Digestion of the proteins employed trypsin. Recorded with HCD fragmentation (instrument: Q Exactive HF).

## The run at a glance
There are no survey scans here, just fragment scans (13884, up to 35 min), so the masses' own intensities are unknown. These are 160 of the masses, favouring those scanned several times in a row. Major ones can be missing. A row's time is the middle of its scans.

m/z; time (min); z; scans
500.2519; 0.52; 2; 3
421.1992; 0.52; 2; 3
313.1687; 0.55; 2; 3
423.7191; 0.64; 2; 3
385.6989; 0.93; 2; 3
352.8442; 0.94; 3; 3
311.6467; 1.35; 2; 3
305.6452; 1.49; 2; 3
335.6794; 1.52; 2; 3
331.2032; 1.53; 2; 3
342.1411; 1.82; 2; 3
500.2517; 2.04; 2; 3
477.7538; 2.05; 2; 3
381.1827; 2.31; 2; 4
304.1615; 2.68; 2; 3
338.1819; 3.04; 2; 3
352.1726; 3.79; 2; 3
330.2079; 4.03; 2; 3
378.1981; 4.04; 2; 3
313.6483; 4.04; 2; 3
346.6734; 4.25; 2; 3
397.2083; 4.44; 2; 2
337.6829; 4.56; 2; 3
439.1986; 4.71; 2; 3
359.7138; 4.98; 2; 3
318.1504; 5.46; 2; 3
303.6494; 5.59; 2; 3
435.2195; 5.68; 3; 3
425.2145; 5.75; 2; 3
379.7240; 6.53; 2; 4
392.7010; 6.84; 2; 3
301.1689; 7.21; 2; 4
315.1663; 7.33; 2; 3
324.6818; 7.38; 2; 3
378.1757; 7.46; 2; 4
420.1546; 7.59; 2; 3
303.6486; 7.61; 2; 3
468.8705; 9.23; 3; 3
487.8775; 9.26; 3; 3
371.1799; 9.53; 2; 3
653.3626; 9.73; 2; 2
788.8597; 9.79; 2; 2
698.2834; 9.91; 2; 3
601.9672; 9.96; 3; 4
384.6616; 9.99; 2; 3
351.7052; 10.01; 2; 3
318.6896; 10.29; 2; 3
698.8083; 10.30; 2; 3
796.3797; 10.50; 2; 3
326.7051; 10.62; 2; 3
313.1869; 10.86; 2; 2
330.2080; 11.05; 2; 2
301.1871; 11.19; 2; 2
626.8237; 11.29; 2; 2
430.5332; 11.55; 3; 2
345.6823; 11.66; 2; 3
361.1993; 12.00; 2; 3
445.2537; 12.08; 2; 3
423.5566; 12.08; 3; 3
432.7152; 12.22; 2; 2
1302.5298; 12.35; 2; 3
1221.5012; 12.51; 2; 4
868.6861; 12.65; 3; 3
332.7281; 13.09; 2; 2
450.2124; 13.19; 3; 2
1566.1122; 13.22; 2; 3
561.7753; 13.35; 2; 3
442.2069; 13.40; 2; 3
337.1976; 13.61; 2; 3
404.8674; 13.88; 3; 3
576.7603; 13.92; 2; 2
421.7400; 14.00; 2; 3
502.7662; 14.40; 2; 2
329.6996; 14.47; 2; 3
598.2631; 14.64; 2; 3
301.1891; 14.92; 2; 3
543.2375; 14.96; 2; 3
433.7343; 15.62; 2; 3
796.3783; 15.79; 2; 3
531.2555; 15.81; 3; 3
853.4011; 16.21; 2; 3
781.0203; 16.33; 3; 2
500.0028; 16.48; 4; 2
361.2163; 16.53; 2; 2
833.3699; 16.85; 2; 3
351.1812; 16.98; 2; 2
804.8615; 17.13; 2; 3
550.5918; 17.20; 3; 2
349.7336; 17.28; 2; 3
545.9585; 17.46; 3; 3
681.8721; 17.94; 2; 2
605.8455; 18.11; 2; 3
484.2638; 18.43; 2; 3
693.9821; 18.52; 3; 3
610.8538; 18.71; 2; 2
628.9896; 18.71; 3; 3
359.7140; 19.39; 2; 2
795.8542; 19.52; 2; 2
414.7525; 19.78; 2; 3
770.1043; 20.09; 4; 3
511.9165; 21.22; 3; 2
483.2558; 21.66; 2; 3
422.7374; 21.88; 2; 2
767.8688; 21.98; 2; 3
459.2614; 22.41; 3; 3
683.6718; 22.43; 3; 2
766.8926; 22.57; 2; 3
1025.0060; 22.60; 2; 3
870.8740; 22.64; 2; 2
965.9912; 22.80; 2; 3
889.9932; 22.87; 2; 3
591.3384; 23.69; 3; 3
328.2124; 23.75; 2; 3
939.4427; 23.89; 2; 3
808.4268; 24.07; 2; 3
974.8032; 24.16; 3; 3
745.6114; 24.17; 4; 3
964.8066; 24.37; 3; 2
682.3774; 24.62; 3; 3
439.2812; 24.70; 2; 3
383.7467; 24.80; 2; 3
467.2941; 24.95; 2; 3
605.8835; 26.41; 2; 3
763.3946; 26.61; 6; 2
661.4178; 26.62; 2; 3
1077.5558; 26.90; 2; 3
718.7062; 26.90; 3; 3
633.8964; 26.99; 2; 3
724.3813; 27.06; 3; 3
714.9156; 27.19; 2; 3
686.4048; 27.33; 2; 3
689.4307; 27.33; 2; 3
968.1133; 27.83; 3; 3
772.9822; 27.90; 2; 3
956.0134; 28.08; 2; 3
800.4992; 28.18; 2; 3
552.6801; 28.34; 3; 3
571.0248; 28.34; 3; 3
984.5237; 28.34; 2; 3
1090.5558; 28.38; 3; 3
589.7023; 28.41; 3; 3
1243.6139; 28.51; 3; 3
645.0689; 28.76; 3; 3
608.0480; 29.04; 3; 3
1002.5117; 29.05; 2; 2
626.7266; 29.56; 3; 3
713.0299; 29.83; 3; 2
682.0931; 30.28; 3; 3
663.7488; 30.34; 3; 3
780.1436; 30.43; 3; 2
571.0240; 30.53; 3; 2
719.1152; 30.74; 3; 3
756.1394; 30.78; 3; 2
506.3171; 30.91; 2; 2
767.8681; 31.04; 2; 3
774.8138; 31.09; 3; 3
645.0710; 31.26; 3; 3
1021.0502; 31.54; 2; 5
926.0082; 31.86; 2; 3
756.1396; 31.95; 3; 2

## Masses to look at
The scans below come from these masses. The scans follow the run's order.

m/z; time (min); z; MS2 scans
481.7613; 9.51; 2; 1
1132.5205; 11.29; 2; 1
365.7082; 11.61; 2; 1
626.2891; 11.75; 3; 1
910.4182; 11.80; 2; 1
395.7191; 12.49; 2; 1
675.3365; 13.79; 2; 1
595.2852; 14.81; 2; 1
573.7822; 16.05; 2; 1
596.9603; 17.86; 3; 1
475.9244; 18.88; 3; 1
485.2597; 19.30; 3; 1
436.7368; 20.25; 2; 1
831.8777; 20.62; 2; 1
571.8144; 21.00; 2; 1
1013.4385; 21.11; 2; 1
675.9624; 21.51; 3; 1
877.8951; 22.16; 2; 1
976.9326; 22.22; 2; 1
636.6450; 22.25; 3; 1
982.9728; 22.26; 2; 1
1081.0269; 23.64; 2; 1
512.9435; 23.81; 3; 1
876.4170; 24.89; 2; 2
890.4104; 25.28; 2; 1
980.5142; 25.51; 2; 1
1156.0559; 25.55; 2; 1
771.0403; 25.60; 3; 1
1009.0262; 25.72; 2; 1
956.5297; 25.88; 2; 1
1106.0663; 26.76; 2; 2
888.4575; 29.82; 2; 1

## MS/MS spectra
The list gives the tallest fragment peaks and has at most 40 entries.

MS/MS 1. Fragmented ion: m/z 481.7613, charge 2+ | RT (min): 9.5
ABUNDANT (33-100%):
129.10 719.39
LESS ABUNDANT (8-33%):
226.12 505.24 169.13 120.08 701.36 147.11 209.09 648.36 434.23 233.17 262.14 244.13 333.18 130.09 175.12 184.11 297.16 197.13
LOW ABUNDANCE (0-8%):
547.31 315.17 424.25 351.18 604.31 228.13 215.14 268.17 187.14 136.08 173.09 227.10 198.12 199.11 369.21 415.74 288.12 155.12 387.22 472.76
Fragment ions:
- y(1)-H2O, 129.10
- y(1)-NH3, 130.09
- y(1), 147.11
- internal-AT, 173.09
- internal-TL-CO, 187.14
- internal-TL-H2O, 197.13
- internal-TL, 215.14
- b(2)-H2O, 226.12
- b(2)-NH3, 227.10
- b(2), 244.13
- y(2), 262.14
- internal-TAD, 288.12
- b(3)-H2O, 297.16
- b(3), 315.17
- y(3), 333.18
- internal-ATLT, 387.22
- y(8)-NH3²⁺, 415.74
- y(8)²⁺, 424.25
- y(4), 434.23
- prec-H2O²⁺, 472.76
- y(5), 547.31
- y(6), 648.36
- y(7), 719.39
Suggested sequence: DKATLTADK, probability 99%

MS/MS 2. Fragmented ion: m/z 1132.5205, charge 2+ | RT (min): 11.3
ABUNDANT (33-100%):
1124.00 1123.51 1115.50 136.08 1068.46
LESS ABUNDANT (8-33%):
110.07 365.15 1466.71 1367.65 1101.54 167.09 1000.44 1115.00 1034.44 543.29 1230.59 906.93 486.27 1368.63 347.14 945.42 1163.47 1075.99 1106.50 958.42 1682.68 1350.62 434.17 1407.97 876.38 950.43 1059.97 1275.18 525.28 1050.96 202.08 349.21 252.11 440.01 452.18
Fragment ions:
- immonium H, 110.07
- immonium Y, 136.08
- b(2), 202.08
- internal-HN, 252.11
- b(3)-H2O, 347.14
- y(3), 349.21
- b(3), 365.15
- b(4)-H2O, 434.17
- b(4), 452.18
- y(4)-H2O, 525.28
- y(4), 543.29
- y(15)²⁺, 906.93
- y(16)²⁺, 950.43
- b(16)²⁺, 958.42
- b(17)-NH3²⁺, 1000.44
- b(9), 1034.44
- b(18)-NH3²⁺, 1050.96
- y(9), 1101.54
- prec-H2O²⁺, 1123.51
- prec-NH3²⁺, 1124.00
- b(10), 1163.47
- y(10), 1230.59
- y(11)-NH3, 1350.62
- y(11), 1367.65
- y(12), 1466.71
Suggested sequence: NSYSC(cam)SVVHEGLHNHH(cam)TTK, probability 55%; else NSYSC(cam)SVVHEGLHNH(cam)HTTK, probability 10%; else NSYSC(cam)SVVHEGLH(cam)NHHTTK, probability 10%
Same sequence; the site is what is uncertain.

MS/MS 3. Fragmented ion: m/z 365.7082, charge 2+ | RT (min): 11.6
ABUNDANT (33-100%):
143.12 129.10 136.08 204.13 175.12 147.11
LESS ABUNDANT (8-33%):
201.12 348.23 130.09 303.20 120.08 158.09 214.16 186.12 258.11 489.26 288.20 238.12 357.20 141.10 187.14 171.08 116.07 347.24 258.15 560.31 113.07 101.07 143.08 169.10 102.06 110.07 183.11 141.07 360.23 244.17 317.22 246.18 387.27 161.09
Fragment ions:
- y(1)-H2O, 129.10
- y(1)-NH3, 130.09
- a(1), 143.12
- y(1), 147.11
- y(2)-H2O, 186.12
- y(2), 204.13
- a(2), 214.16
- internal-AAD, 258.11
- y(3), 303.20
- y(5), 489.26
- y(6), 560.31
Suggested sequence: (cam)-LAADVGK, probability 90%

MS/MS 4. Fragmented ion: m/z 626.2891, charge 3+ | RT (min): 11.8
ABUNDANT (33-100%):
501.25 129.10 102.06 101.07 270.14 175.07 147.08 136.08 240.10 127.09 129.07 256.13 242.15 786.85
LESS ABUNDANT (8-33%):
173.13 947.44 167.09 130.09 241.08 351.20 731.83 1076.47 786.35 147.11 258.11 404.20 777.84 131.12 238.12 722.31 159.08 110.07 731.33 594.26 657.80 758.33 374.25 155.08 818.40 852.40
Fragment ions:
- immonium Q, 101.07
- immonium E, 102.06
- y(1)-H2O, 129.10
- y(1)-NH3, 130.09
- a(2), 147.08
- y(1), 147.11
- b(2), 175.07
- b(3)-H2O, 270.14
- y(3), 374.25
- y(9)-NH3²⁺, 594.26
- y(10)-H2O²⁺, 657.80
- y(11)-H2O²⁺, 722.31
- y(11)²⁺, 731.33
- y(11)²⁺ 13C, 731.83
- y(12)-H2O²⁺, 786.35
- y(12)-NH3²⁺, 786.85
- y(6), 818.40
- y(7), 947.44
Suggested sequence: SSLQEQQEEE(cam)EEARK, probability 25%; else SSLQEQQEEEE(cam)EARK, probability 25%; else SSLQEQQEEEEE(cam)ARK, probability 25%
Same sequence; the site is what is uncertain.

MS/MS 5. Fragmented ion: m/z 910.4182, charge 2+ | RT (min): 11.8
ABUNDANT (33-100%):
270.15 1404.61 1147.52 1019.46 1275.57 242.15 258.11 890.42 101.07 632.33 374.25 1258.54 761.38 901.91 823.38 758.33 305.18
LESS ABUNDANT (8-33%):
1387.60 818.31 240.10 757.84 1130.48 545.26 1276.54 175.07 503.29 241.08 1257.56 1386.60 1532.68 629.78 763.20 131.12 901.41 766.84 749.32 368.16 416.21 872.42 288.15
Fragment ions:
- immonium Q, 101.07
- b(2), 175.07
- internal-QE-H2O, 240.10
- internal-LQ, 242.15
- internal-QE, 258.11
- b(3)-H2O, 270.15
- b(3), 288.15
- y(3), 374.25
- b(4), 416.21
- y(4), 503.29
- b(5), 545.26
- y(10)-NH3²⁺, 629.78
- y(5), 632.33
- y(12)-H2O²⁺, 757.84
- y(12)-NH3²⁺, 758.33
- y(6), 761.38
- y(12)²⁺, 766.84
- y(13)²⁺, 823.38
- y(7)-H2O, 872.42
- y(7), 890.42
- prec-H2O²⁺, 901.41
- prec-NH3²⁺, 901.91
- y(8), 1019.46
- y(9)-NH3, 1130.48
- y(9), 1147.52
- y(10)-H2O, 1257.56
- y(10)-NH3, 1258.54
- y(10), 1275.57
- y(11)-H2O, 1386.60
- y(11)-NH3, 1387.60
- y(11), 1404.61
- y(12), 1532.68
Suggested sequence: SSLQEQQEEEEEARK, probability 99%

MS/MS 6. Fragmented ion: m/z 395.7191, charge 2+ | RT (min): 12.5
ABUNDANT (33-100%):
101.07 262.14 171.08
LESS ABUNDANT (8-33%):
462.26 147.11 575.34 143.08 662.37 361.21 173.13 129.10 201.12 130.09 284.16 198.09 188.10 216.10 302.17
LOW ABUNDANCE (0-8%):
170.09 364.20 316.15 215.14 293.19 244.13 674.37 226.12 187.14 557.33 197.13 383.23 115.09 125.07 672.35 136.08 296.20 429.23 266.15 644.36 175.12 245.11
Fragment ions:
- a(1), 101.07
- y(1)-H2O, 129.10
- y(1)-NH3, 130.09
- y(1), 147.11
- internal-SL-CO, 173.13
- internal-LT-CO, 187.14
- a(2), 188.10
- internal-LT-H2O, 197.13
- b(2)-H2O, 198.09
- internal-SL, 201.12
- internal-LT, 215.14
- b(2), 216.10
- y(2)-H2O, 244.13
- y(2)-NH3, 245.11
- y(2), 262.14
- internal-SLT-H2O, 284.16
- internal-SLT, 302.17
- internal-TVD, 316.15
- y(3), 361.21
- internal-LTVD, 429.23
- y(4), 462.26
- y(5)-H2O, 557.33
- y(5), 575.34
- y(6)-H2O, 644.36
- y(6), 662.37
Suggested sequence: (cam)-ASLTVDK, probability 85%

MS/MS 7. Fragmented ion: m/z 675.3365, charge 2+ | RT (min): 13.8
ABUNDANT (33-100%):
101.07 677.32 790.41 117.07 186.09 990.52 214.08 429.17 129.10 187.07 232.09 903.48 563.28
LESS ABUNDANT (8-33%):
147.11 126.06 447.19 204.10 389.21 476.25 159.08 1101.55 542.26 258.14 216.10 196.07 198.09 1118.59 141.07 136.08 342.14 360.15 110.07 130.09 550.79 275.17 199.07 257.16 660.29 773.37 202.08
Fragment ions:
- immonium Q, 101.07
- a(1), 117.07
- y(1)-H2O, 129.10
- y(1)-NH3, 130.09
- y(1), 147.11
- internal-SQ-H2O, 198.09
- internal-NS, 202.08
- a(2), 204.10
- b(2)-H2O, 214.08
- internal-SQ, 216.10
- b(2), 232.09
- y(2)-H2O, 257.16
- y(2)-NH3, 258.14
- y(2), 275.17
- b(3)-H2O, 342.14
- b(3), 360.15
- y(3), 389.21
- b(4)-H2O, 429.17
- b(4), 447.19
- y(4), 476.25
- b(5)-H2O, 542.26
- y(10)-H2O²⁺, 550.79
- y(5), 563.28
- y(6)-NH3, 660.29
- y(6), 677.32
- y(7)-NH3, 773.37
- y(7), 790.41
- y(8), 903.48
- y(9), 990.52
- y(10)-NH3, 1101.55
- y(10), 1118.59
Suggested sequence: (cam)-SSQSLLNSSNQK, probability 70%

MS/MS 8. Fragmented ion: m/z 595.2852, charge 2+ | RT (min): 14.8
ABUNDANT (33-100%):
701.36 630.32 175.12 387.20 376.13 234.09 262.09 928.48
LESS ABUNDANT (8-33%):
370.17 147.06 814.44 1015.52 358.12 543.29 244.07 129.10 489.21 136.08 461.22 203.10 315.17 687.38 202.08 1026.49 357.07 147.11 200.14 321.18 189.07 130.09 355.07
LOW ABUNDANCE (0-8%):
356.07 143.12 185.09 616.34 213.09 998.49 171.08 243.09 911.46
Fragment ions:
- a(1), 147.06
- y(1), 175.12
- internal-PD-CO, 185.09
- internal-SN, 202.08
- internal-PD, 213.09
- a(2), 234.09
- b(2)-H2O, 244.07
- b(2), 262.09
- internal-SNL, 315.17
- b(3)-H2O, 358.12
- y(3)-NH3, 370.17
- b(3), 376.13
- y(3), 387.20
- a(4), 461.22
- b(4), 489.21
- y(5), 543.29
- y(6), 630.32
- y(7), 701.36
- y(8), 814.44
- y(9)-NH3, 911.46
- y(9), 928.48
- y(10)-NH3, 998.49
- y(10), 1015.52
Suggested sequence: (carb)-MSNLASGVPDR, probability 85%

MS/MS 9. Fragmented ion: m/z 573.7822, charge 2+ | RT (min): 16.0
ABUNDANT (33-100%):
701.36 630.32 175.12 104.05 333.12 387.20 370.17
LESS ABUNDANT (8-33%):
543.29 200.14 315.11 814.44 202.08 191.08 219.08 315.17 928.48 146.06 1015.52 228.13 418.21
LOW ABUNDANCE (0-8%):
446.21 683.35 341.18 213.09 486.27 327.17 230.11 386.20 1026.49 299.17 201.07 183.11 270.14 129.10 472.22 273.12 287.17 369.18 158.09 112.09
Relative to scan 8, the neutral mass is about 43.01 Da lighter. The peaks in common include that scan's y(1), y(3), y(5), y(6), y(7), y(8), y(9) and y(10). Moved by the same mass: that scan's b(2) to 219.08, b(3) to 333.12, b(4) to 446.21.
Fragment ions:
- immonium M, 104.05
- immonium R-NH3, 112.09
- y(1)-NH3, 158.09
- y(1), 175.12
- a(2), 191.08
- internal-NL-CO, 200.14
- b(2)-H2O, 201.07
- internal-SN, 202.08
- internal-PD, 213.09
- b(2), 219.08
- internal-NL, 228.13
- y(2)-NH3, 273.12
- internal-NLA, 299.17
- b(3)-H2O, 315.11
- internal-SNL, 315.17
- b(3), 333.12
- internal-SGVP, 341.18
- internal-GVPD, 369.18
- y(3)-NH3, 370.17
- internal-SNLA, 386.20
- y(3), 387.20
- a(4), 418.21
- b(4), 446.21
- y(4), 486.27
- y(5), 543.29
- y(6), 630.32
- y(7)-H2O, 683.35
- y(7), 701.36
- y(8), 814.44
- y(9), 928.48
- y(10), 1015.52
Suggested sequence: MSNLASGVPDR, probability 99%

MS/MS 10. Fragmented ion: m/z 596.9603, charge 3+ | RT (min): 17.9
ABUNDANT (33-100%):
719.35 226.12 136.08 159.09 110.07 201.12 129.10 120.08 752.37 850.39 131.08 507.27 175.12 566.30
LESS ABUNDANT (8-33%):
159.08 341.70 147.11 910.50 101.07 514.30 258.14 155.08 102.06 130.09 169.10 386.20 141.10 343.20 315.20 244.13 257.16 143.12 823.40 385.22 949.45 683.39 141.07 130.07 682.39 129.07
Fragment ions:
- immonium Q, 101.07
- immonium E, 102.06
- immonium H, 110.07
- y(1)-H2O, 129.10
- y(1)-NH3, 130.09
- a(2), 131.08
- immonium Y, 136.08
- b(2)-H2O, 141.07
- y(1), 147.11
- b(2), 159.08
- immonium W, 159.09
- y(2)-H2O, 257.16
- y(2)-NH3, 258.14
- y(3)-H2O, 385.22
- y(3)-NH3, 386.20
- y(4), 566.30
- y(5), 752.37
- y(6), 823.40
Suggested sequence: ASENIHSNLAWYQQK, probability 40%

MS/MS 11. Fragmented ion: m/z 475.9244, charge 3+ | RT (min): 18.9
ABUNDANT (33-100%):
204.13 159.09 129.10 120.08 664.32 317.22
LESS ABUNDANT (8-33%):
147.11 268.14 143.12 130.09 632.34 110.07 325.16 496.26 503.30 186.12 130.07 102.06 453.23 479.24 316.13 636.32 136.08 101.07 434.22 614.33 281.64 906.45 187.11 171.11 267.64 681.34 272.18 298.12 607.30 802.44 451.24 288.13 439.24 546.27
Fragment ions:
- immonium Q, 101.07
- immonium E, 102.06
- y(1)-H2O, 129.10
- y(1)-NH3, 130.09
- internal-GL-CO, 143.12
- y(1), 147.11
- immonium W, 159.09
- internal-GL, 171.11
- y(2)-H2O, 186.12
- y(2)-NH3, 187.11
- y(2), 204.13
- internal-EW-CO, 288.13
- internal-EW-H2O, 298.12
- internal-EW, 316.13
- y(3), 317.22
- b(2)-NH3, 325.16
- b(3), 439.24
- b(8)-H2O²⁺, 453.23
- b(4)-NH3, 479.24
- b(4), 496.26
- y(4), 503.30
- b(9)-H2O²⁺, 546.27
- b(5)-NH3, 607.30
- y(5)-H2O, 614.33
- y(5), 632.34
- b(6)-NH3, 664.32
- b(6), 681.34
- y(7), 802.44
- b(8)-NH3, 906.45
Suggested sequence: (cam)-QRPGQGLEWIGK, probability 55%

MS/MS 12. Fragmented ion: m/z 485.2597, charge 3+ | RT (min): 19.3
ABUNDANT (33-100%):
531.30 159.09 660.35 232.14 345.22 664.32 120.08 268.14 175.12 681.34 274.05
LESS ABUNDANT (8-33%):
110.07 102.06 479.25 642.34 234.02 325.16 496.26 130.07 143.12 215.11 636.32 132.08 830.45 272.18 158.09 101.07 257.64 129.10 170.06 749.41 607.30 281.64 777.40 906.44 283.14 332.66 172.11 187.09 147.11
Fragment ions:
- immonium Q, 101.07
- immonium E, 102.06
- a(1), 158.09
- immonium W, 159.09
- y(1), 175.12
- y(2)-NH3, 215.11
- y(2), 232.14
- y(4)-NH3²⁺, 257.64
- internal-PGQ, 283.14
- b(2)-NH3, 325.16
- b(6)-NH3²⁺, 332.66
- y(3), 345.22
- prec-H2O³⁺, 479.25
- b(4), 496.26
- y(4), 531.30
- b(5)-NH3, 607.30
- y(5)-H2O, 642.34
- y(5), 660.35
- b(6)-NH3, 664.32
- b(6), 681.34
- b(7)-NH3, 777.40
- y(7), 830.45
- b(8)-NH3, 906.44
Suggested sequence: (cam)-QRPGQGLEWIGR, probability 55%

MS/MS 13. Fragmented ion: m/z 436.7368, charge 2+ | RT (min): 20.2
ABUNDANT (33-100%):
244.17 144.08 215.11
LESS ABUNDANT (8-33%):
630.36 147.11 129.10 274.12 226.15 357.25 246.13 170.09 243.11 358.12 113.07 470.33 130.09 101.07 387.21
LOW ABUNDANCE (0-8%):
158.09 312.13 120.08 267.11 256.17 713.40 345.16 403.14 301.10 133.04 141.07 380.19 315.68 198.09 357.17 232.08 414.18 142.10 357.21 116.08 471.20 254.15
Fragment ions:
- y(1)-H2O, 129.10
- y(1)-NH3, 130.09
- immonium C(cam), 133.04
- a(2), 144.08
- y(1), 147.11
- a(3), 215.11
- internal-AC(cam), 232.08
- b(3), 243.11
- internal-C(cam)I-CO, 246.13
- internal-C(cam)I, 274.12
- y(5)²⁺, 315.68
- internal-AC(cam)I, 345.16
- y(3), 357.25
- b(4), 403.14
- y(4), 470.33
- y(5), 630.36
Suggested sequence: GNAC(cam)IPLK, probability 90%; else GNAC(cam)ILPK, probability 5%
The order of two neighbouring residues is in doubt.

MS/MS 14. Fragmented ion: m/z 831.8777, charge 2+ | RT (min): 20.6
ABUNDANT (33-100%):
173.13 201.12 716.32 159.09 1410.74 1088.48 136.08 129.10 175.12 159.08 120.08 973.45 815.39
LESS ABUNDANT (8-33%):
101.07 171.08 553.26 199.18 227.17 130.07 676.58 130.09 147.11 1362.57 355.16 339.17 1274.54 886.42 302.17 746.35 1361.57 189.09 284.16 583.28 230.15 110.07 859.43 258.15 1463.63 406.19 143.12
Fragment ions:
- immonium F, 120.08
- immonium Y, 136.08
- internal-SA, 159.08
- internal-TS-H2O, 171.08
- a(2), 173.13
- y(1), 175.12
- internal-TS, 189.09
- b(2), 201.12
- internal-SAV, 258.15
- b(3)-H2O, 284.16
- b(3), 302.17
- y(3), 406.19
- y(4), 553.26
- y(5), 716.32
- y(6), 815.39
- y(7), 886.42
- y(8), 973.45
- y(9), 1088.48
- y(10), 1274.54
- y(11), 1361.57
- y(11) 13C, 1362.57
Suggested sequence: SLTSE(cam)DSAVYFC(cam)AR, probability 90%

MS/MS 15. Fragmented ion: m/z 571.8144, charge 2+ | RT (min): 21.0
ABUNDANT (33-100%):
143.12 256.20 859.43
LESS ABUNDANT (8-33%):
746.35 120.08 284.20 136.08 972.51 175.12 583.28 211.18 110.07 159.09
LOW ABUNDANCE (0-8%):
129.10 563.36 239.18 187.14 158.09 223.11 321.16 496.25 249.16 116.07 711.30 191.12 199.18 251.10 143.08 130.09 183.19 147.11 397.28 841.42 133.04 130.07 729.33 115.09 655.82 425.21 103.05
Fragment ions:
- immonium Y, 136.08
- a(1), 143.12
- y(1)-NH3, 158.09
- y(1), 175.12
- internal-YS-CO, 223.11
- internal-YS, 251.10
- a(2), 256.20
- b(2), 284.20
- y(2)-NH3, 321.16
- b(3), 397.28
- y(3), 425.21
- y(4), 496.25
- y(5), 583.28
- y(6), 746.35
- y(7)-H2O, 841.42
- y(7), 859.43
- y(8), 972.51
Suggested sequence: (cam)-LLIYSASYR, probability 85%

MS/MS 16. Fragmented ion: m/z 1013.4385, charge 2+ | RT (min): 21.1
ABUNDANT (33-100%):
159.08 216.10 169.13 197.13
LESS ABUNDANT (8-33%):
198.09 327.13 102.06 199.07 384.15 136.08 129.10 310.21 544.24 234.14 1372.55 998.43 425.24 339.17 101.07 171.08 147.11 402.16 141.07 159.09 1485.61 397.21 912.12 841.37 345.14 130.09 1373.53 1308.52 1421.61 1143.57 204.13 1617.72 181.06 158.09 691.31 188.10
Fragment ions:
- immonium E, 102.06
- y(1)-H2O, 129.10
- y(1)-NH3, 130.09
- immonium Y, 136.08
- y(1), 147.11
- a(2), 188.10
- b(2)-H2O, 198.09
- b(2)-NH3, 199.07
- b(2), 216.10
- y(2), 234.14
- internal-PVL, 310.21
- b(3)-H2O, 327.13
- b(3), 345.14
- y(3), 397.21
- internal-PVLD, 425.24
- y(4), 544.24
- y(5), 691.31
- y(14)²⁺, 841.37
- y(8), 998.43
- y(11), 1372.55
- y(12)-CH4SO, 1421.61
- y(12), 1485.61
Suggested sequence: NTEPVLDSD(cam)GSYFM(ox)YSK, probability 40%; else NTEPVLD(cam)SDGSYFM(ox)YSK, probability 35%
Same sequence; the site is what is uncertain.

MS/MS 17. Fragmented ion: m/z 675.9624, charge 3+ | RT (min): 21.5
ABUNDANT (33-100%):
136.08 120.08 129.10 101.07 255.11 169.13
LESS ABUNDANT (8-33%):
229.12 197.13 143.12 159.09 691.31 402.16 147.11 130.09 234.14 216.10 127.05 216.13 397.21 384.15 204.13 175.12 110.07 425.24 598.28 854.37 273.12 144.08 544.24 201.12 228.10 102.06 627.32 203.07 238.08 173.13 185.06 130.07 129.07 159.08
Fragment ions:
- immonium E, 102.06
- immonium F, 120.08
- y(1)-H2O, 129.10
- y(1)-NH3, 130.09
- immonium Y, 136.08
- a(1), 144.08
- y(1), 147.11
- internal-PV-CO, 169.13
- internal-DS-H2O, 185.06
- internal-PV, 197.13
- internal-LD-CO, 201.12
- internal-DS, 203.07
- y(2)-H2O, 216.13
- internal-LD, 229.12
- y(2), 234.14
- b(2)-H2O, 255.11
- b(2), 273.12
- b(3)-H2O, 384.15
- y(3), 397.21
- b(3), 402.16
- internal-PVLD, 425.24
- y(4), 544.24
- b(5), 598.28
- y(5)-CH4SO, 627.32
- y(5), 691.31
- y(6), 854.37
Suggested sequence: (cam)-NTEPVLDSDGSYFM(ox)YSK, probability 70%

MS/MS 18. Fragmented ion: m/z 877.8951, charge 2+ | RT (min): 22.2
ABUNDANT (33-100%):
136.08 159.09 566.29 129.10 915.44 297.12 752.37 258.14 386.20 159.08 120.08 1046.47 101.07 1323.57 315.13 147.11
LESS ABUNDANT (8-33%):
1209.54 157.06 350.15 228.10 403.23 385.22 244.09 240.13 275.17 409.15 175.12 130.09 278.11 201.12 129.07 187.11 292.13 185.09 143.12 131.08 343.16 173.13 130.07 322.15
Fragment ions:
- immonium Q, 101.07
- y(1)-H2O, 129.10
- y(1)-NH3, 130.09
- a(2), 131.08
- immonium Y, 136.08
- y(1), 147.11
- b(2), 159.08
- immonium W, 159.09
- internal-SV, 187.11
- b(3)-H2O, 228.10
- y(2)-NH3, 258.14
- y(2), 275.17
- internal-NY, 278.11
- internal-YQ, 292.13
- b(4)-H2O, 315.13
- internal-YW-CO, 322.15
- internal-YW, 350.15
- y(3)-H2O, 385.22
- y(3)-NH3, 386.20
- y(3), 403.23
- internal-NYM, 409.15
- y(4), 566.29
- y(5), 752.37
- y(6), 915.44
- y(7), 1046.47
- y(8), 1209.54
Suggested sequence: ASSSVNYMYWYQQK, probability 99%

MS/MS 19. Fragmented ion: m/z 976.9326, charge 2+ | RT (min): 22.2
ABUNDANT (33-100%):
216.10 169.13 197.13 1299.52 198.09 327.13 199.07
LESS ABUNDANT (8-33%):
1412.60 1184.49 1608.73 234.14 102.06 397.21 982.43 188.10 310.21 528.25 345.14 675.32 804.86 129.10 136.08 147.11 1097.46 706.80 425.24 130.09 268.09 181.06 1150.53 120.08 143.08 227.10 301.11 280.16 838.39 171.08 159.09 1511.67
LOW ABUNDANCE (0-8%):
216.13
Fragment ions:
- immonium E, 102.06
- immonium F, 120.08
- y(1)-H2O, 129.10
- y(1)-NH3, 130.09
- immonium Y, 136.08
- y(1), 147.11
- internal-PV-CO, 169.13
- a(2), 188.10
- internal-PV, 197.13
- b(2)-H2O, 198.09
- b(2)-NH3, 199.07
- b(2), 216.10
- y(2)-H2O, 216.13
- internal-EP, 227.10
- y(2), 234.14
- internal-PVL, 310.21
- b(3)-H2O, 327.13
- b(3), 345.14
- y(3), 397.21
- internal-PVLD, 425.24
- y(4), 528.25
- y(5), 675.32
- y(12)²⁺, 706.80
- y(14)²⁺, 804.86
- y(6), 838.39
- y(8), 982.43
- y(9), 1097.46
- y(10), 1184.49
- y(11), 1299.52
- y(12), 1412.60
- y(13), 1511.67
- y(14), 1608.73
Suggested sequence: NTEPVLDSDGSYFMYSK, probability 99%

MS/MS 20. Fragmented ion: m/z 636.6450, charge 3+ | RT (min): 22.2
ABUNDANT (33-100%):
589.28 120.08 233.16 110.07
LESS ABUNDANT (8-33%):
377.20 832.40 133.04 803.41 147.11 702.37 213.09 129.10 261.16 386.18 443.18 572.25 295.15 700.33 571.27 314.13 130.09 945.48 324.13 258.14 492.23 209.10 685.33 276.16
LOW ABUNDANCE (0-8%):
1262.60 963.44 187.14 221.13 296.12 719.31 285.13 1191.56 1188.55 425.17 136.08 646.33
Fragment ions:
- immonium H, 110.07
- immonium F, 120.08
- y(1)-H2O, 129.10
- y(1)-NH3, 130.09
- immonium C(cam), 133.04
- y(1), 147.11
- internal-HA, 209.10
- internal-PD, 213.09
- a(2), 233.16
- y(2)-H2O, 258.14
- b(2), 261.16
- y(2), 276.16
- internal-FH, 285.13
- y(5)²⁺, 295.15
- internal-PDT-H2O, 296.12
- internal-PDT, 314.13
- internal-HAD, 324.13
- y(3), 377.20
- internal-TFH, 386.18
- internal-PDTE, 443.18
- y(4), 492.23
- y(5)-H2O, 571.27
- y(5), 589.28
- b(5), 646.33
- y(12)²⁺, 700.33
- y(6), 702.37
- y(7), 803.41
- b(7), 832.40
- b(8), 945.48
- y(8), 963.44
- b(10)-H2O, 1188.55
- y(10), 1191.56
- y(11), 1262.60
Suggested sequence: LFTFHADIC(cam)TLPDTEK, probability 99%

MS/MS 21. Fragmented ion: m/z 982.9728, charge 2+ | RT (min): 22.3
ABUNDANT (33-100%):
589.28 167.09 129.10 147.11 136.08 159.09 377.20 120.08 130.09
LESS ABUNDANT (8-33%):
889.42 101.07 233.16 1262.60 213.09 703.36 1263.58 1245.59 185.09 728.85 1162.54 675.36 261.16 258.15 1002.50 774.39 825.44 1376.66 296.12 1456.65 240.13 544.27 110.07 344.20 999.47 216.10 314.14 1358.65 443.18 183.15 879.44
Relative to scan 20, this peptide measures about 57.02 Da heavier. The peaks in common include scan 20's b(2), y(1), y(3), y(5) and y(11). Shifted by that mass, divided by the ion's charge: that scan's b(5) to 703.36, b(7) to 889.42, b(8) to 1002.50, y(12)²⁺ to 728.85.
Fragment ions:
- immonium H, 110.07
- immonium F, 120.08
- y(1)-H2O, 129.10
- y(1)-NH3, 130.09
- y(1), 147.11
- internal-PD-CO, 185.09
- internal-PD, 213.09
- a(2), 233.16
- y(2)-H2O, 258.15
- b(2), 261.16
- internal-PDT-H2O, 296.12
- internal-PDT, 314.14
- b(3)-H2O, 344.20
- y(3), 377.20
- internal-PDTE, 443.18
- y(5), 589.28
- a(5), 675.36
- b(5), 703.36
- y(12)²⁺, 728.85
- b(6), 774.39
- b(7), 889.42
- b(8), 1002.50
- b(9), 1162.54
- b(10)-H2O, 1245.59
- y(11), 1262.60
- b(10), 1263.58
- b(11)-H2O, 1358.65
- b(11), 1376.66
- y(12), 1456.65
Suggested sequence: LFTFH(cam)ADIC(cam)TLPDTEK, probability 90%

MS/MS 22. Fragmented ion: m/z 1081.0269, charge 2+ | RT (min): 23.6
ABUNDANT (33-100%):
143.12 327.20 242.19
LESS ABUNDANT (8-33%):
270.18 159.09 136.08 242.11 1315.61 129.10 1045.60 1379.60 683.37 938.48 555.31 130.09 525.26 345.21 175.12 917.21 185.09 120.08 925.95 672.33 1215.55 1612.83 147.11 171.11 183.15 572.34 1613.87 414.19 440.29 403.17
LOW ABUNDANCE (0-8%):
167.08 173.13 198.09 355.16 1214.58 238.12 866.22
Fragment ions:
- immonium F, 120.08
- y(1)-H2O, 129.10
- y(1)-NH3, 130.09
- immonium Y, 136.08
- a(1), 143.12
- y(1), 147.11
- b(1), 171.11
- a(2), 242.19
- b(2), 270.18
- b(3), 327.20
- internal-GLDQ, 414.19
- b(4), 440.29
- y(5), 525.26
- b(5), 555.31
- y(6), 672.33
- b(6), 683.37
- y(13)-CH4SO, 1315.61
- y(13), 1379.60
Suggested sequence: (cam)-IVGLDQVTGM(ox)TETAFGSAYK, probability 90%

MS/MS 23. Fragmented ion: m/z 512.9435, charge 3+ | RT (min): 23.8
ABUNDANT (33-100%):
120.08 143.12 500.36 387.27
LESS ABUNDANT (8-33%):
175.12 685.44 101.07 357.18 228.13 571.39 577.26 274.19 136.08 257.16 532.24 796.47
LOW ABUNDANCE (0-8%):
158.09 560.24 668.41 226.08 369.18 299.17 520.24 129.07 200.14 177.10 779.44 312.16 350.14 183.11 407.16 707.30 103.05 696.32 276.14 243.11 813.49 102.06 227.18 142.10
Fragment ions:
- immonium Q, 101.07
- immonium E, 102.06
- immonium F, 120.08
- immonium Y, 136.08
- a(1), 143.12
- y(1)-NH3, 158.09
- y(1), 175.12
- a(2), 200.14
- internal-LI, 227.18
- b(2), 228.13
- internal-QN, 243.11
- y(2)-NH3, 257.16
- y(2), 274.19
- internal-FQ, 276.14
- internal-NAL, 299.17
- internal-GEY, 350.14
- b(3), 357.18
- y(3), 387.27
- internal-GEYG, 407.16
- y(4), 500.36
- b(4), 520.24
- y(5), 571.39
- b(5), 577.26
- y(6)-NH3, 668.41
- y(6), 685.44
- y(7)-NH3, 796.47
- y(7), 813.49
Suggested sequence: (cam)-LGEYGFQNALIVR, probability 35%; else (cam)-LGEYGFQNAILVR, probability 35%
I/L variants: identical fragment masses.

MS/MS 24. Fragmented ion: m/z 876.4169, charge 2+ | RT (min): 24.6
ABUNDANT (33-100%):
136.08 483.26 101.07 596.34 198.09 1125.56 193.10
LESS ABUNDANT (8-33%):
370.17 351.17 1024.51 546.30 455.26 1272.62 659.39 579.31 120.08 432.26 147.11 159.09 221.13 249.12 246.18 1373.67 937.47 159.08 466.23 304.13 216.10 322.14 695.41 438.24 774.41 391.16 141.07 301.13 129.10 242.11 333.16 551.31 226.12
Fragment ions:
- immonium F, 120.08
- y(1)-H2O, 129.10
- immonium Y, 136.08
- b(2)-H2O, 141.07
- y(1), 147.11
- b(2), 159.08
- immonium W, 159.09
- b(3)-H2O, 198.09
- b(3), 216.10
- internal-TF-CO, 221.13
- y(2), 246.18
- internal-TF, 249.12
- internal-NW, 301.13
- internal-GYT-H2O, 304.13
- internal-GYT, 322.14
- y(3), 432.26
- y(4), 546.30
- y(5), 659.39
- y(6), 774.41
- y(7), 937.47
- y(8), 1024.51
- y(9), 1125.56
- y(10), 1272.62
- y(11), 1373.67
Suggested sequence: ASGYTFTSYDINWVK, probability 99%

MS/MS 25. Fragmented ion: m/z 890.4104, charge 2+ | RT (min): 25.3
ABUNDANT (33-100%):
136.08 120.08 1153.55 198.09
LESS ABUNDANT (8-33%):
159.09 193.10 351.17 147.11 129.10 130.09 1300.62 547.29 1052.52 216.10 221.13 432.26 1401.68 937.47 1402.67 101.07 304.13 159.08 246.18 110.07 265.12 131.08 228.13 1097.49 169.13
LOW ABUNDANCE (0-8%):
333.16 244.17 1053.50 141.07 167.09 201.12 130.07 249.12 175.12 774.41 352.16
Relative to scan 24, the neutral mass is about 27.99 Da heavier. The peaks in common include scan 24's b(2), b(3), y(1), y(2), y(3), y(6) and y(7). Shifted by that mass: scan 24's y(8) to 1052.52, y(9) to 1153.55, y(10) to 1300.62, y(11) to 1401.68.
Fragment ions:
- immonium F, 120.08
- y(1)-H2O, 129.10
- y(1)-NH3, 130.09
- a(2), 131.08
- immonium Y, 136.08
- b(2)-H2O, 141.07
- y(1), 147.11
- b(2), 159.08
- immonium W, 159.09
- b(3)-H2O, 198.09
- b(3), 216.10
- internal-TF-CO, 221.13
- internal-IN, 228.13
- y(2), 246.18
- internal-TF, 249.12
- internal-YT, 265.12
- y(3), 432.26
- y(6), 774.41
- y(7), 937.47
- y(8), 1052.52
- y(9), 1153.55
- y(10), 1300.62
- y(11), 1401.68
Suggested sequence: ASGYTFTS(fo)YDINWVK, probability 85%

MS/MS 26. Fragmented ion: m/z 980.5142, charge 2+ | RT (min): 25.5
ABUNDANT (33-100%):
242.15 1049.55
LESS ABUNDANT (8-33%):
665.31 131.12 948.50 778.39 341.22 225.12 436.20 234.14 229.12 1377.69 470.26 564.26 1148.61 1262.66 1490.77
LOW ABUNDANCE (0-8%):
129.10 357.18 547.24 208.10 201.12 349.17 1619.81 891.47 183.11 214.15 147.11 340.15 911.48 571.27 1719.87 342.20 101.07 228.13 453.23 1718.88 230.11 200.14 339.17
Fragment ions:
- immonium Q, 101.07
- y(1)-H2O, 129.10
- y(1), 147.11
- internal-VT-H2O, 183.11
- internal-QV-CO, 200.14
- internal-VT, 201.12
- a(2), 214.15
- b(2)-NH3, 225.12
- internal-QV, 228.13
- internal-VE, 229.12
- internal-TQ, 230.11
- y(2), 234.14
- b(2), 242.15
- internal-QVE-H2O, 339.17
- b(3), 341.22
- internal-VEL, 342.20
- y(3), 349.17
- internal-QVE, 357.18
- y(4), 436.20
- b(4)-NH3, 453.23
- b(4), 470.26
- y(5)-NH3, 547.24
- y(5), 564.26
- y(6), 665.31
- y(7), 778.39
- y(8), 891.47
- b(8), 911.48
- y(9), 948.50
- y(10), 1049.55
- y(11), 1148.61
- y(12), 1262.66
- y(13), 1377.69
- y(14), 1490.77
- y(15), 1619.81
- y(16), 1718.88
- y(16) 13C, 1719.87
Suggested sequence: LQVELDNVTGLLTQSDSK, probability 99%

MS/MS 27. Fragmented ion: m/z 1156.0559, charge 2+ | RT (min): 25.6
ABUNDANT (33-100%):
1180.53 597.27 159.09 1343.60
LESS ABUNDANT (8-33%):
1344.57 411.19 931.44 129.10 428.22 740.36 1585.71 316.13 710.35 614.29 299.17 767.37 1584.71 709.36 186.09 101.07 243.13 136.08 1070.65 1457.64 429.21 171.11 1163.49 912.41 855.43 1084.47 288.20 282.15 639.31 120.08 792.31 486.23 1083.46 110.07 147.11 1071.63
Fragment ions:
- a(1), 101.07
- y(1)-H2O, 129.10
- immonium Y, 136.08
- y(1), 147.11
- immonium W, 159.09
- internal-GL, 171.11
- b(2), 186.09
- internal-LE, 243.13
- b(3)-NH3, 282.15
- b(3), 299.17
- internal-EW, 316.13
- b(4)-NH3, 411.19
- b(4), 428.22
- internal-LEW, 429.21
- internal-GLEW, 486.23
- b(5)-NH3, 597.27
- b(5), 614.29
- y(5), 639.31
- b(6)-H2O, 709.36
- b(6)-NH3, 710.35
- y(6), 740.36
- b(7)-NH3, 767.37
- b(8), 855.43
- y(8), 912.41
- y(10), 1083.46
- y(11)-NH3, 1163.49
- y(11), 1180.53
- y(12), 1343.60
- y(15), 1584.71
- y(15) 13C, 1585.71
Suggested sequence: QGLEWIGAIYPGNGDTSYNQK, probability 99%

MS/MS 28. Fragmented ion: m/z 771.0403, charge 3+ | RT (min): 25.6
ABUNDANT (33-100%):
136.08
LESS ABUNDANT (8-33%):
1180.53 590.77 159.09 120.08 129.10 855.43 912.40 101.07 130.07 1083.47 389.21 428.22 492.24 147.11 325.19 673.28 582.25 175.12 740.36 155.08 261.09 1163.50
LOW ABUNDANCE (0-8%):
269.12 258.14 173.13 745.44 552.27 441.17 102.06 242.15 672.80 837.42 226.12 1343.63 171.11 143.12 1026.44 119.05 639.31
Same neutral mass as scan 27, at another charge and at about the same time. The peaks in common include that scan's b(4), b(8), y(1), y(5), y(6), y(8), y(10) and y(11).
Fragment ions:
- a(1), 101.07
- immonium E, 102.06
- y(1)-H2O, 129.10
- immonium Y, 136.08
- internal-GL-CO, 143.12
- y(1), 147.11
- internal-PG, 155.08
- immonium W, 159.09
- internal-GL, 171.11
- internal-IGA, 242.15
- y(2)-NH3, 258.14
- internal-PGN, 269.12
- y(3), 389.21
- b(4), 428.22
- internal-PGNGD, 441.17
- y(4), 552.27
- y(11)-NH3²⁺, 582.25
- y(11)²⁺, 590.77
- y(5), 639.31
- y(6), 740.36
- b(8)-H2O, 837.42
- b(8), 855.43
- y(8), 912.40
- y(9), 1026.44
- y(10), 1083.47
- y(11)-NH3, 1163.50
- y(11), 1180.53
Suggested sequence: QGLEWIGAIYPGNGDTSYNQK, probability 98%

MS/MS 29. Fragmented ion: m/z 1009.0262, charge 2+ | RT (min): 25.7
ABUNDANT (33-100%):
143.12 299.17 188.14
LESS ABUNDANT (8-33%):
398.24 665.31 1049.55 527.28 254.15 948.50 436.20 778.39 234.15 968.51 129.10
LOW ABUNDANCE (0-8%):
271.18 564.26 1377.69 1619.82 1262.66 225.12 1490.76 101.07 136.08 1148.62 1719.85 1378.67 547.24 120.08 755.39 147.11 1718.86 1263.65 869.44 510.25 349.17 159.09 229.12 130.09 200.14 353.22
Compared with scan 26, this peptide measures about 57.02 Da heavier. Shared peaks include scan 26's y(7), y(9), y(10), y(11), y(12), y(13), y(14) and y(15). Shifted by that mass: that scan's b(2) to 299.17, b(3) to 398.24, b(4) to 527.28, b(8) to 968.51.
Fragment ions:
- immonium Q, 101.07
- y(1)-H2O, 129.10
- y(1)-NH3, 130.09
- a(1), 143.12
- y(1), 147.11
- internal-VE, 229.12
- y(2), 234.15
- a(2), 271.18
- b(2), 299.17
- y(3), 349.17
- b(3), 398.24
- y(4), 436.20
- b(4)-NH3, 510.25
- b(4), 527.28
- y(5)-NH3, 547.24
- y(5), 564.26
- y(6), 665.31
- b(6), 755.39
- y(7), 778.39
- b(7), 869.44
- y(9), 948.50
- b(8), 968.51
- y(10), 1049.55
- y(11), 1148.62
- y(12), 1262.66
- y(13), 1377.69
- y(14), 1490.76
- y(15), 1619.82
Suggested sequence: (cam)-LQVELDNVTGLLTQSDSK, probability 70%

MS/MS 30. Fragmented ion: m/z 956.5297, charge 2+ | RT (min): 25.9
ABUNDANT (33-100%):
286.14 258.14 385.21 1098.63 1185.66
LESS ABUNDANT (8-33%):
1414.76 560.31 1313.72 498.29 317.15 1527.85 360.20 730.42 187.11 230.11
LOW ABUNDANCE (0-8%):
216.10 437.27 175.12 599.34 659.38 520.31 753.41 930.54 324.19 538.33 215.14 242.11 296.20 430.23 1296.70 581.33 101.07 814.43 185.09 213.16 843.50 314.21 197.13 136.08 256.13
Fragment ions:
- immonium Q, 101.07
- y(1), 175.12
- internal-SP, 185.09
- internal-VS, 187.11
- internal-LT-H2O, 197.13
- internal-IV, 213.16
- internal-LT, 215.14
- internal-QS, 216.10
- internal-TQ, 230.11
- internal-SPA, 256.13
- a(2), 258.14
- b(2), 286.14
- internal-VLT-H2O, 296.20
- internal-VLT, 314.21
- internal-TQS, 317.15
- y(3), 360.20
- b(3), 385.21
- internal-LTQS, 430.23
- b(4), 498.29
- y(5), 560.31
- b(5)-H2O, 581.33
- b(5), 599.34
- y(6), 659.38
- y(7), 730.42
- b(7), 814.43
- y(8), 843.50
- y(9), 930.54
- y(11), 1098.63
- y(12), 1185.66
- y(13), 1313.72
- y(14), 1414.76
- y(15), 1527.85
Suggested sequence: (cam)-DIVLTQSPASLAVSLGQR, probability 65%; else D(cam)IVLTQSPASLAVSLGQR, probability 5%
Same sequence; the site is what is uncertain.

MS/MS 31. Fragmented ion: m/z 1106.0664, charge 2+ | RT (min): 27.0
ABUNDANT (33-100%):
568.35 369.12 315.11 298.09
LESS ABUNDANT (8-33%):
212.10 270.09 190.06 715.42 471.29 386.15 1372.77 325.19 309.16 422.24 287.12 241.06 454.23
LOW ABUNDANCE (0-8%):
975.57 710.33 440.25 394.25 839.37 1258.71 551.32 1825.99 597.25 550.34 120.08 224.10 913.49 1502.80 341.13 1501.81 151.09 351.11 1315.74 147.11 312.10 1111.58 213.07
Fragment ions:
- immonium F, 120.08
- y(1), 147.11
- a(1), 190.06
- internal-PN, 212.10
- a(2), 287.12
- internal-PPN, 309.16
- b(2), 315.11
- internal-PNL, 325.19
- b(3), 386.15
- internal-PPNI, 422.24
- internal-PNLE, 454.23
- y(4), 471.29
- y(5)-NH3, 551.32
- y(5), 568.35
- b(5), 597.25
- b(6), 710.33
- y(6), 715.42
- b(7), 839.37
- y(17)²⁺, 913.49
- y(8), 975.57
- y(12), 1315.74
- y(13), 1372.77
- y(14), 1501.81
- y(14) 13C, 1502.80
- y(17), 1825.99
Suggested sequence: (cam)-C(cam)PAPNLEGGPSVFIFPPNIK, probability 70%

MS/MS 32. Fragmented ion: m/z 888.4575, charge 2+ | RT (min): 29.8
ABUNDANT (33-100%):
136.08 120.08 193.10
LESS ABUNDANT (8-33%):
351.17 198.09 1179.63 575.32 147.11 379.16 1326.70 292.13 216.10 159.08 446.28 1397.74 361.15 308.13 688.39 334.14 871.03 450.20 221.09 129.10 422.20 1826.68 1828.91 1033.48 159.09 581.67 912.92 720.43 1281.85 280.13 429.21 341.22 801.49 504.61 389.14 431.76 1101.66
Fragment ions:
- immonium F, 120.08
- y(1)-H2O, 129.10
- immonium Y, 136.08
- y(1), 147.11
- b(2), 159.08
- immonium W, 159.09
- internal-GY-CO, 193.10
- b(3)-H2O, 198.09
- b(3), 216.10
- internal-GY, 221.09
- internal-GYA, 292.13
- internal-SGY, 308.13
- a(4), 351.17
- b(4)-H2O, 361.15
- b(4), 379.16
- a(5), 422.20
- internal-E(me)WV, 429.21
- b(5), 450.20
- y(4), 575.32
- y(5), 688.39
- y(6), 801.49
- y(9), 1179.63
- y(10), 1326.70
- y(11), 1397.74
Suggested sequence: ASGYAFTNYLIE(me)WVK, probability 25%

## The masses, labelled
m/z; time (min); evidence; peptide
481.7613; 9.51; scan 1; DKATLTADK
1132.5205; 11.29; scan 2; NSYSC(cam)SVVHEGLHNHH(cam)TTK (uncertain)
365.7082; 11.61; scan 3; (cam)-LAADVGK
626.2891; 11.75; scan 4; SSLQEQQEEE(cam)EEARK (only a guess)
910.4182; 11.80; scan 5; SSLQEQQEEEEEARK
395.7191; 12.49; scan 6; (cam)-ASLTVDK
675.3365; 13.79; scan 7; (cam)-SSQSLLNSSNQK (uncertain)
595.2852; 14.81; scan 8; (carb)-MSNLASGVPDR
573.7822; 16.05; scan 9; MSNLASGVPDR
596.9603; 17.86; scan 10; ASENIHSNLAWYQQK (only a guess)
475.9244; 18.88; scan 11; (cam)-QRPGQGLEWIGK (uncertain)
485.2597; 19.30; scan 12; (cam)-QRPGQGLEWIGR (uncertain)
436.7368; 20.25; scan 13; GNAC(cam)IPLK
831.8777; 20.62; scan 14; SLTSE(cam)DSAVYFC(cam)AR
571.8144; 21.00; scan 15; (cam)-LLIYSASYR
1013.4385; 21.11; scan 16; NTEPVLDSD(cam)GSYFM(ox)YSK (only a guess)
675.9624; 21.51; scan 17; (cam)-NTEPVLDSDGSYFM(ox)YSK (uncertain)
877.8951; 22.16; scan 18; ASSSVNYMYWYQQK
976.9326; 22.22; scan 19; NTEPVLDSDGSYFMYSK
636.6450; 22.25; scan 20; LFTFHADIC(cam)TLPDTEK
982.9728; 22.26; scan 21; LFTFH(cam)ADIC(cam)TLPDTEK
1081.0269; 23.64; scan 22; (cam)-IVGLDQVTGM(ox)TETAFGSAYK
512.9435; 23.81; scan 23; (cam)-LGEYGFQNALIVR (only a guess)
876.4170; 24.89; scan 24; ASGYTFTSYDINWVK
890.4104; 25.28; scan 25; ASGYTFTS(fo)YDINWVK
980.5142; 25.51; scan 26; LQVELDNVTGLLTQSDSK
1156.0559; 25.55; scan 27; QGLEWIGAIYPGNGDTSYNQK
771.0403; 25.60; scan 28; QGLEWIGAIYPGNGDTSYNQK
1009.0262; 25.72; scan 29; (cam)-LQVELDNVTGLLTQSDSK (uncertain)
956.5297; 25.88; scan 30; (cam)-DIVLTQSPASLAVSLGQR (uncertain)
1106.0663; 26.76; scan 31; (cam)-C(cam)PAPNLEGGPSVFIFPPNIK (uncertain)
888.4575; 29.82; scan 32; ASGYAFTNYLIE(me)WVK (only a guess)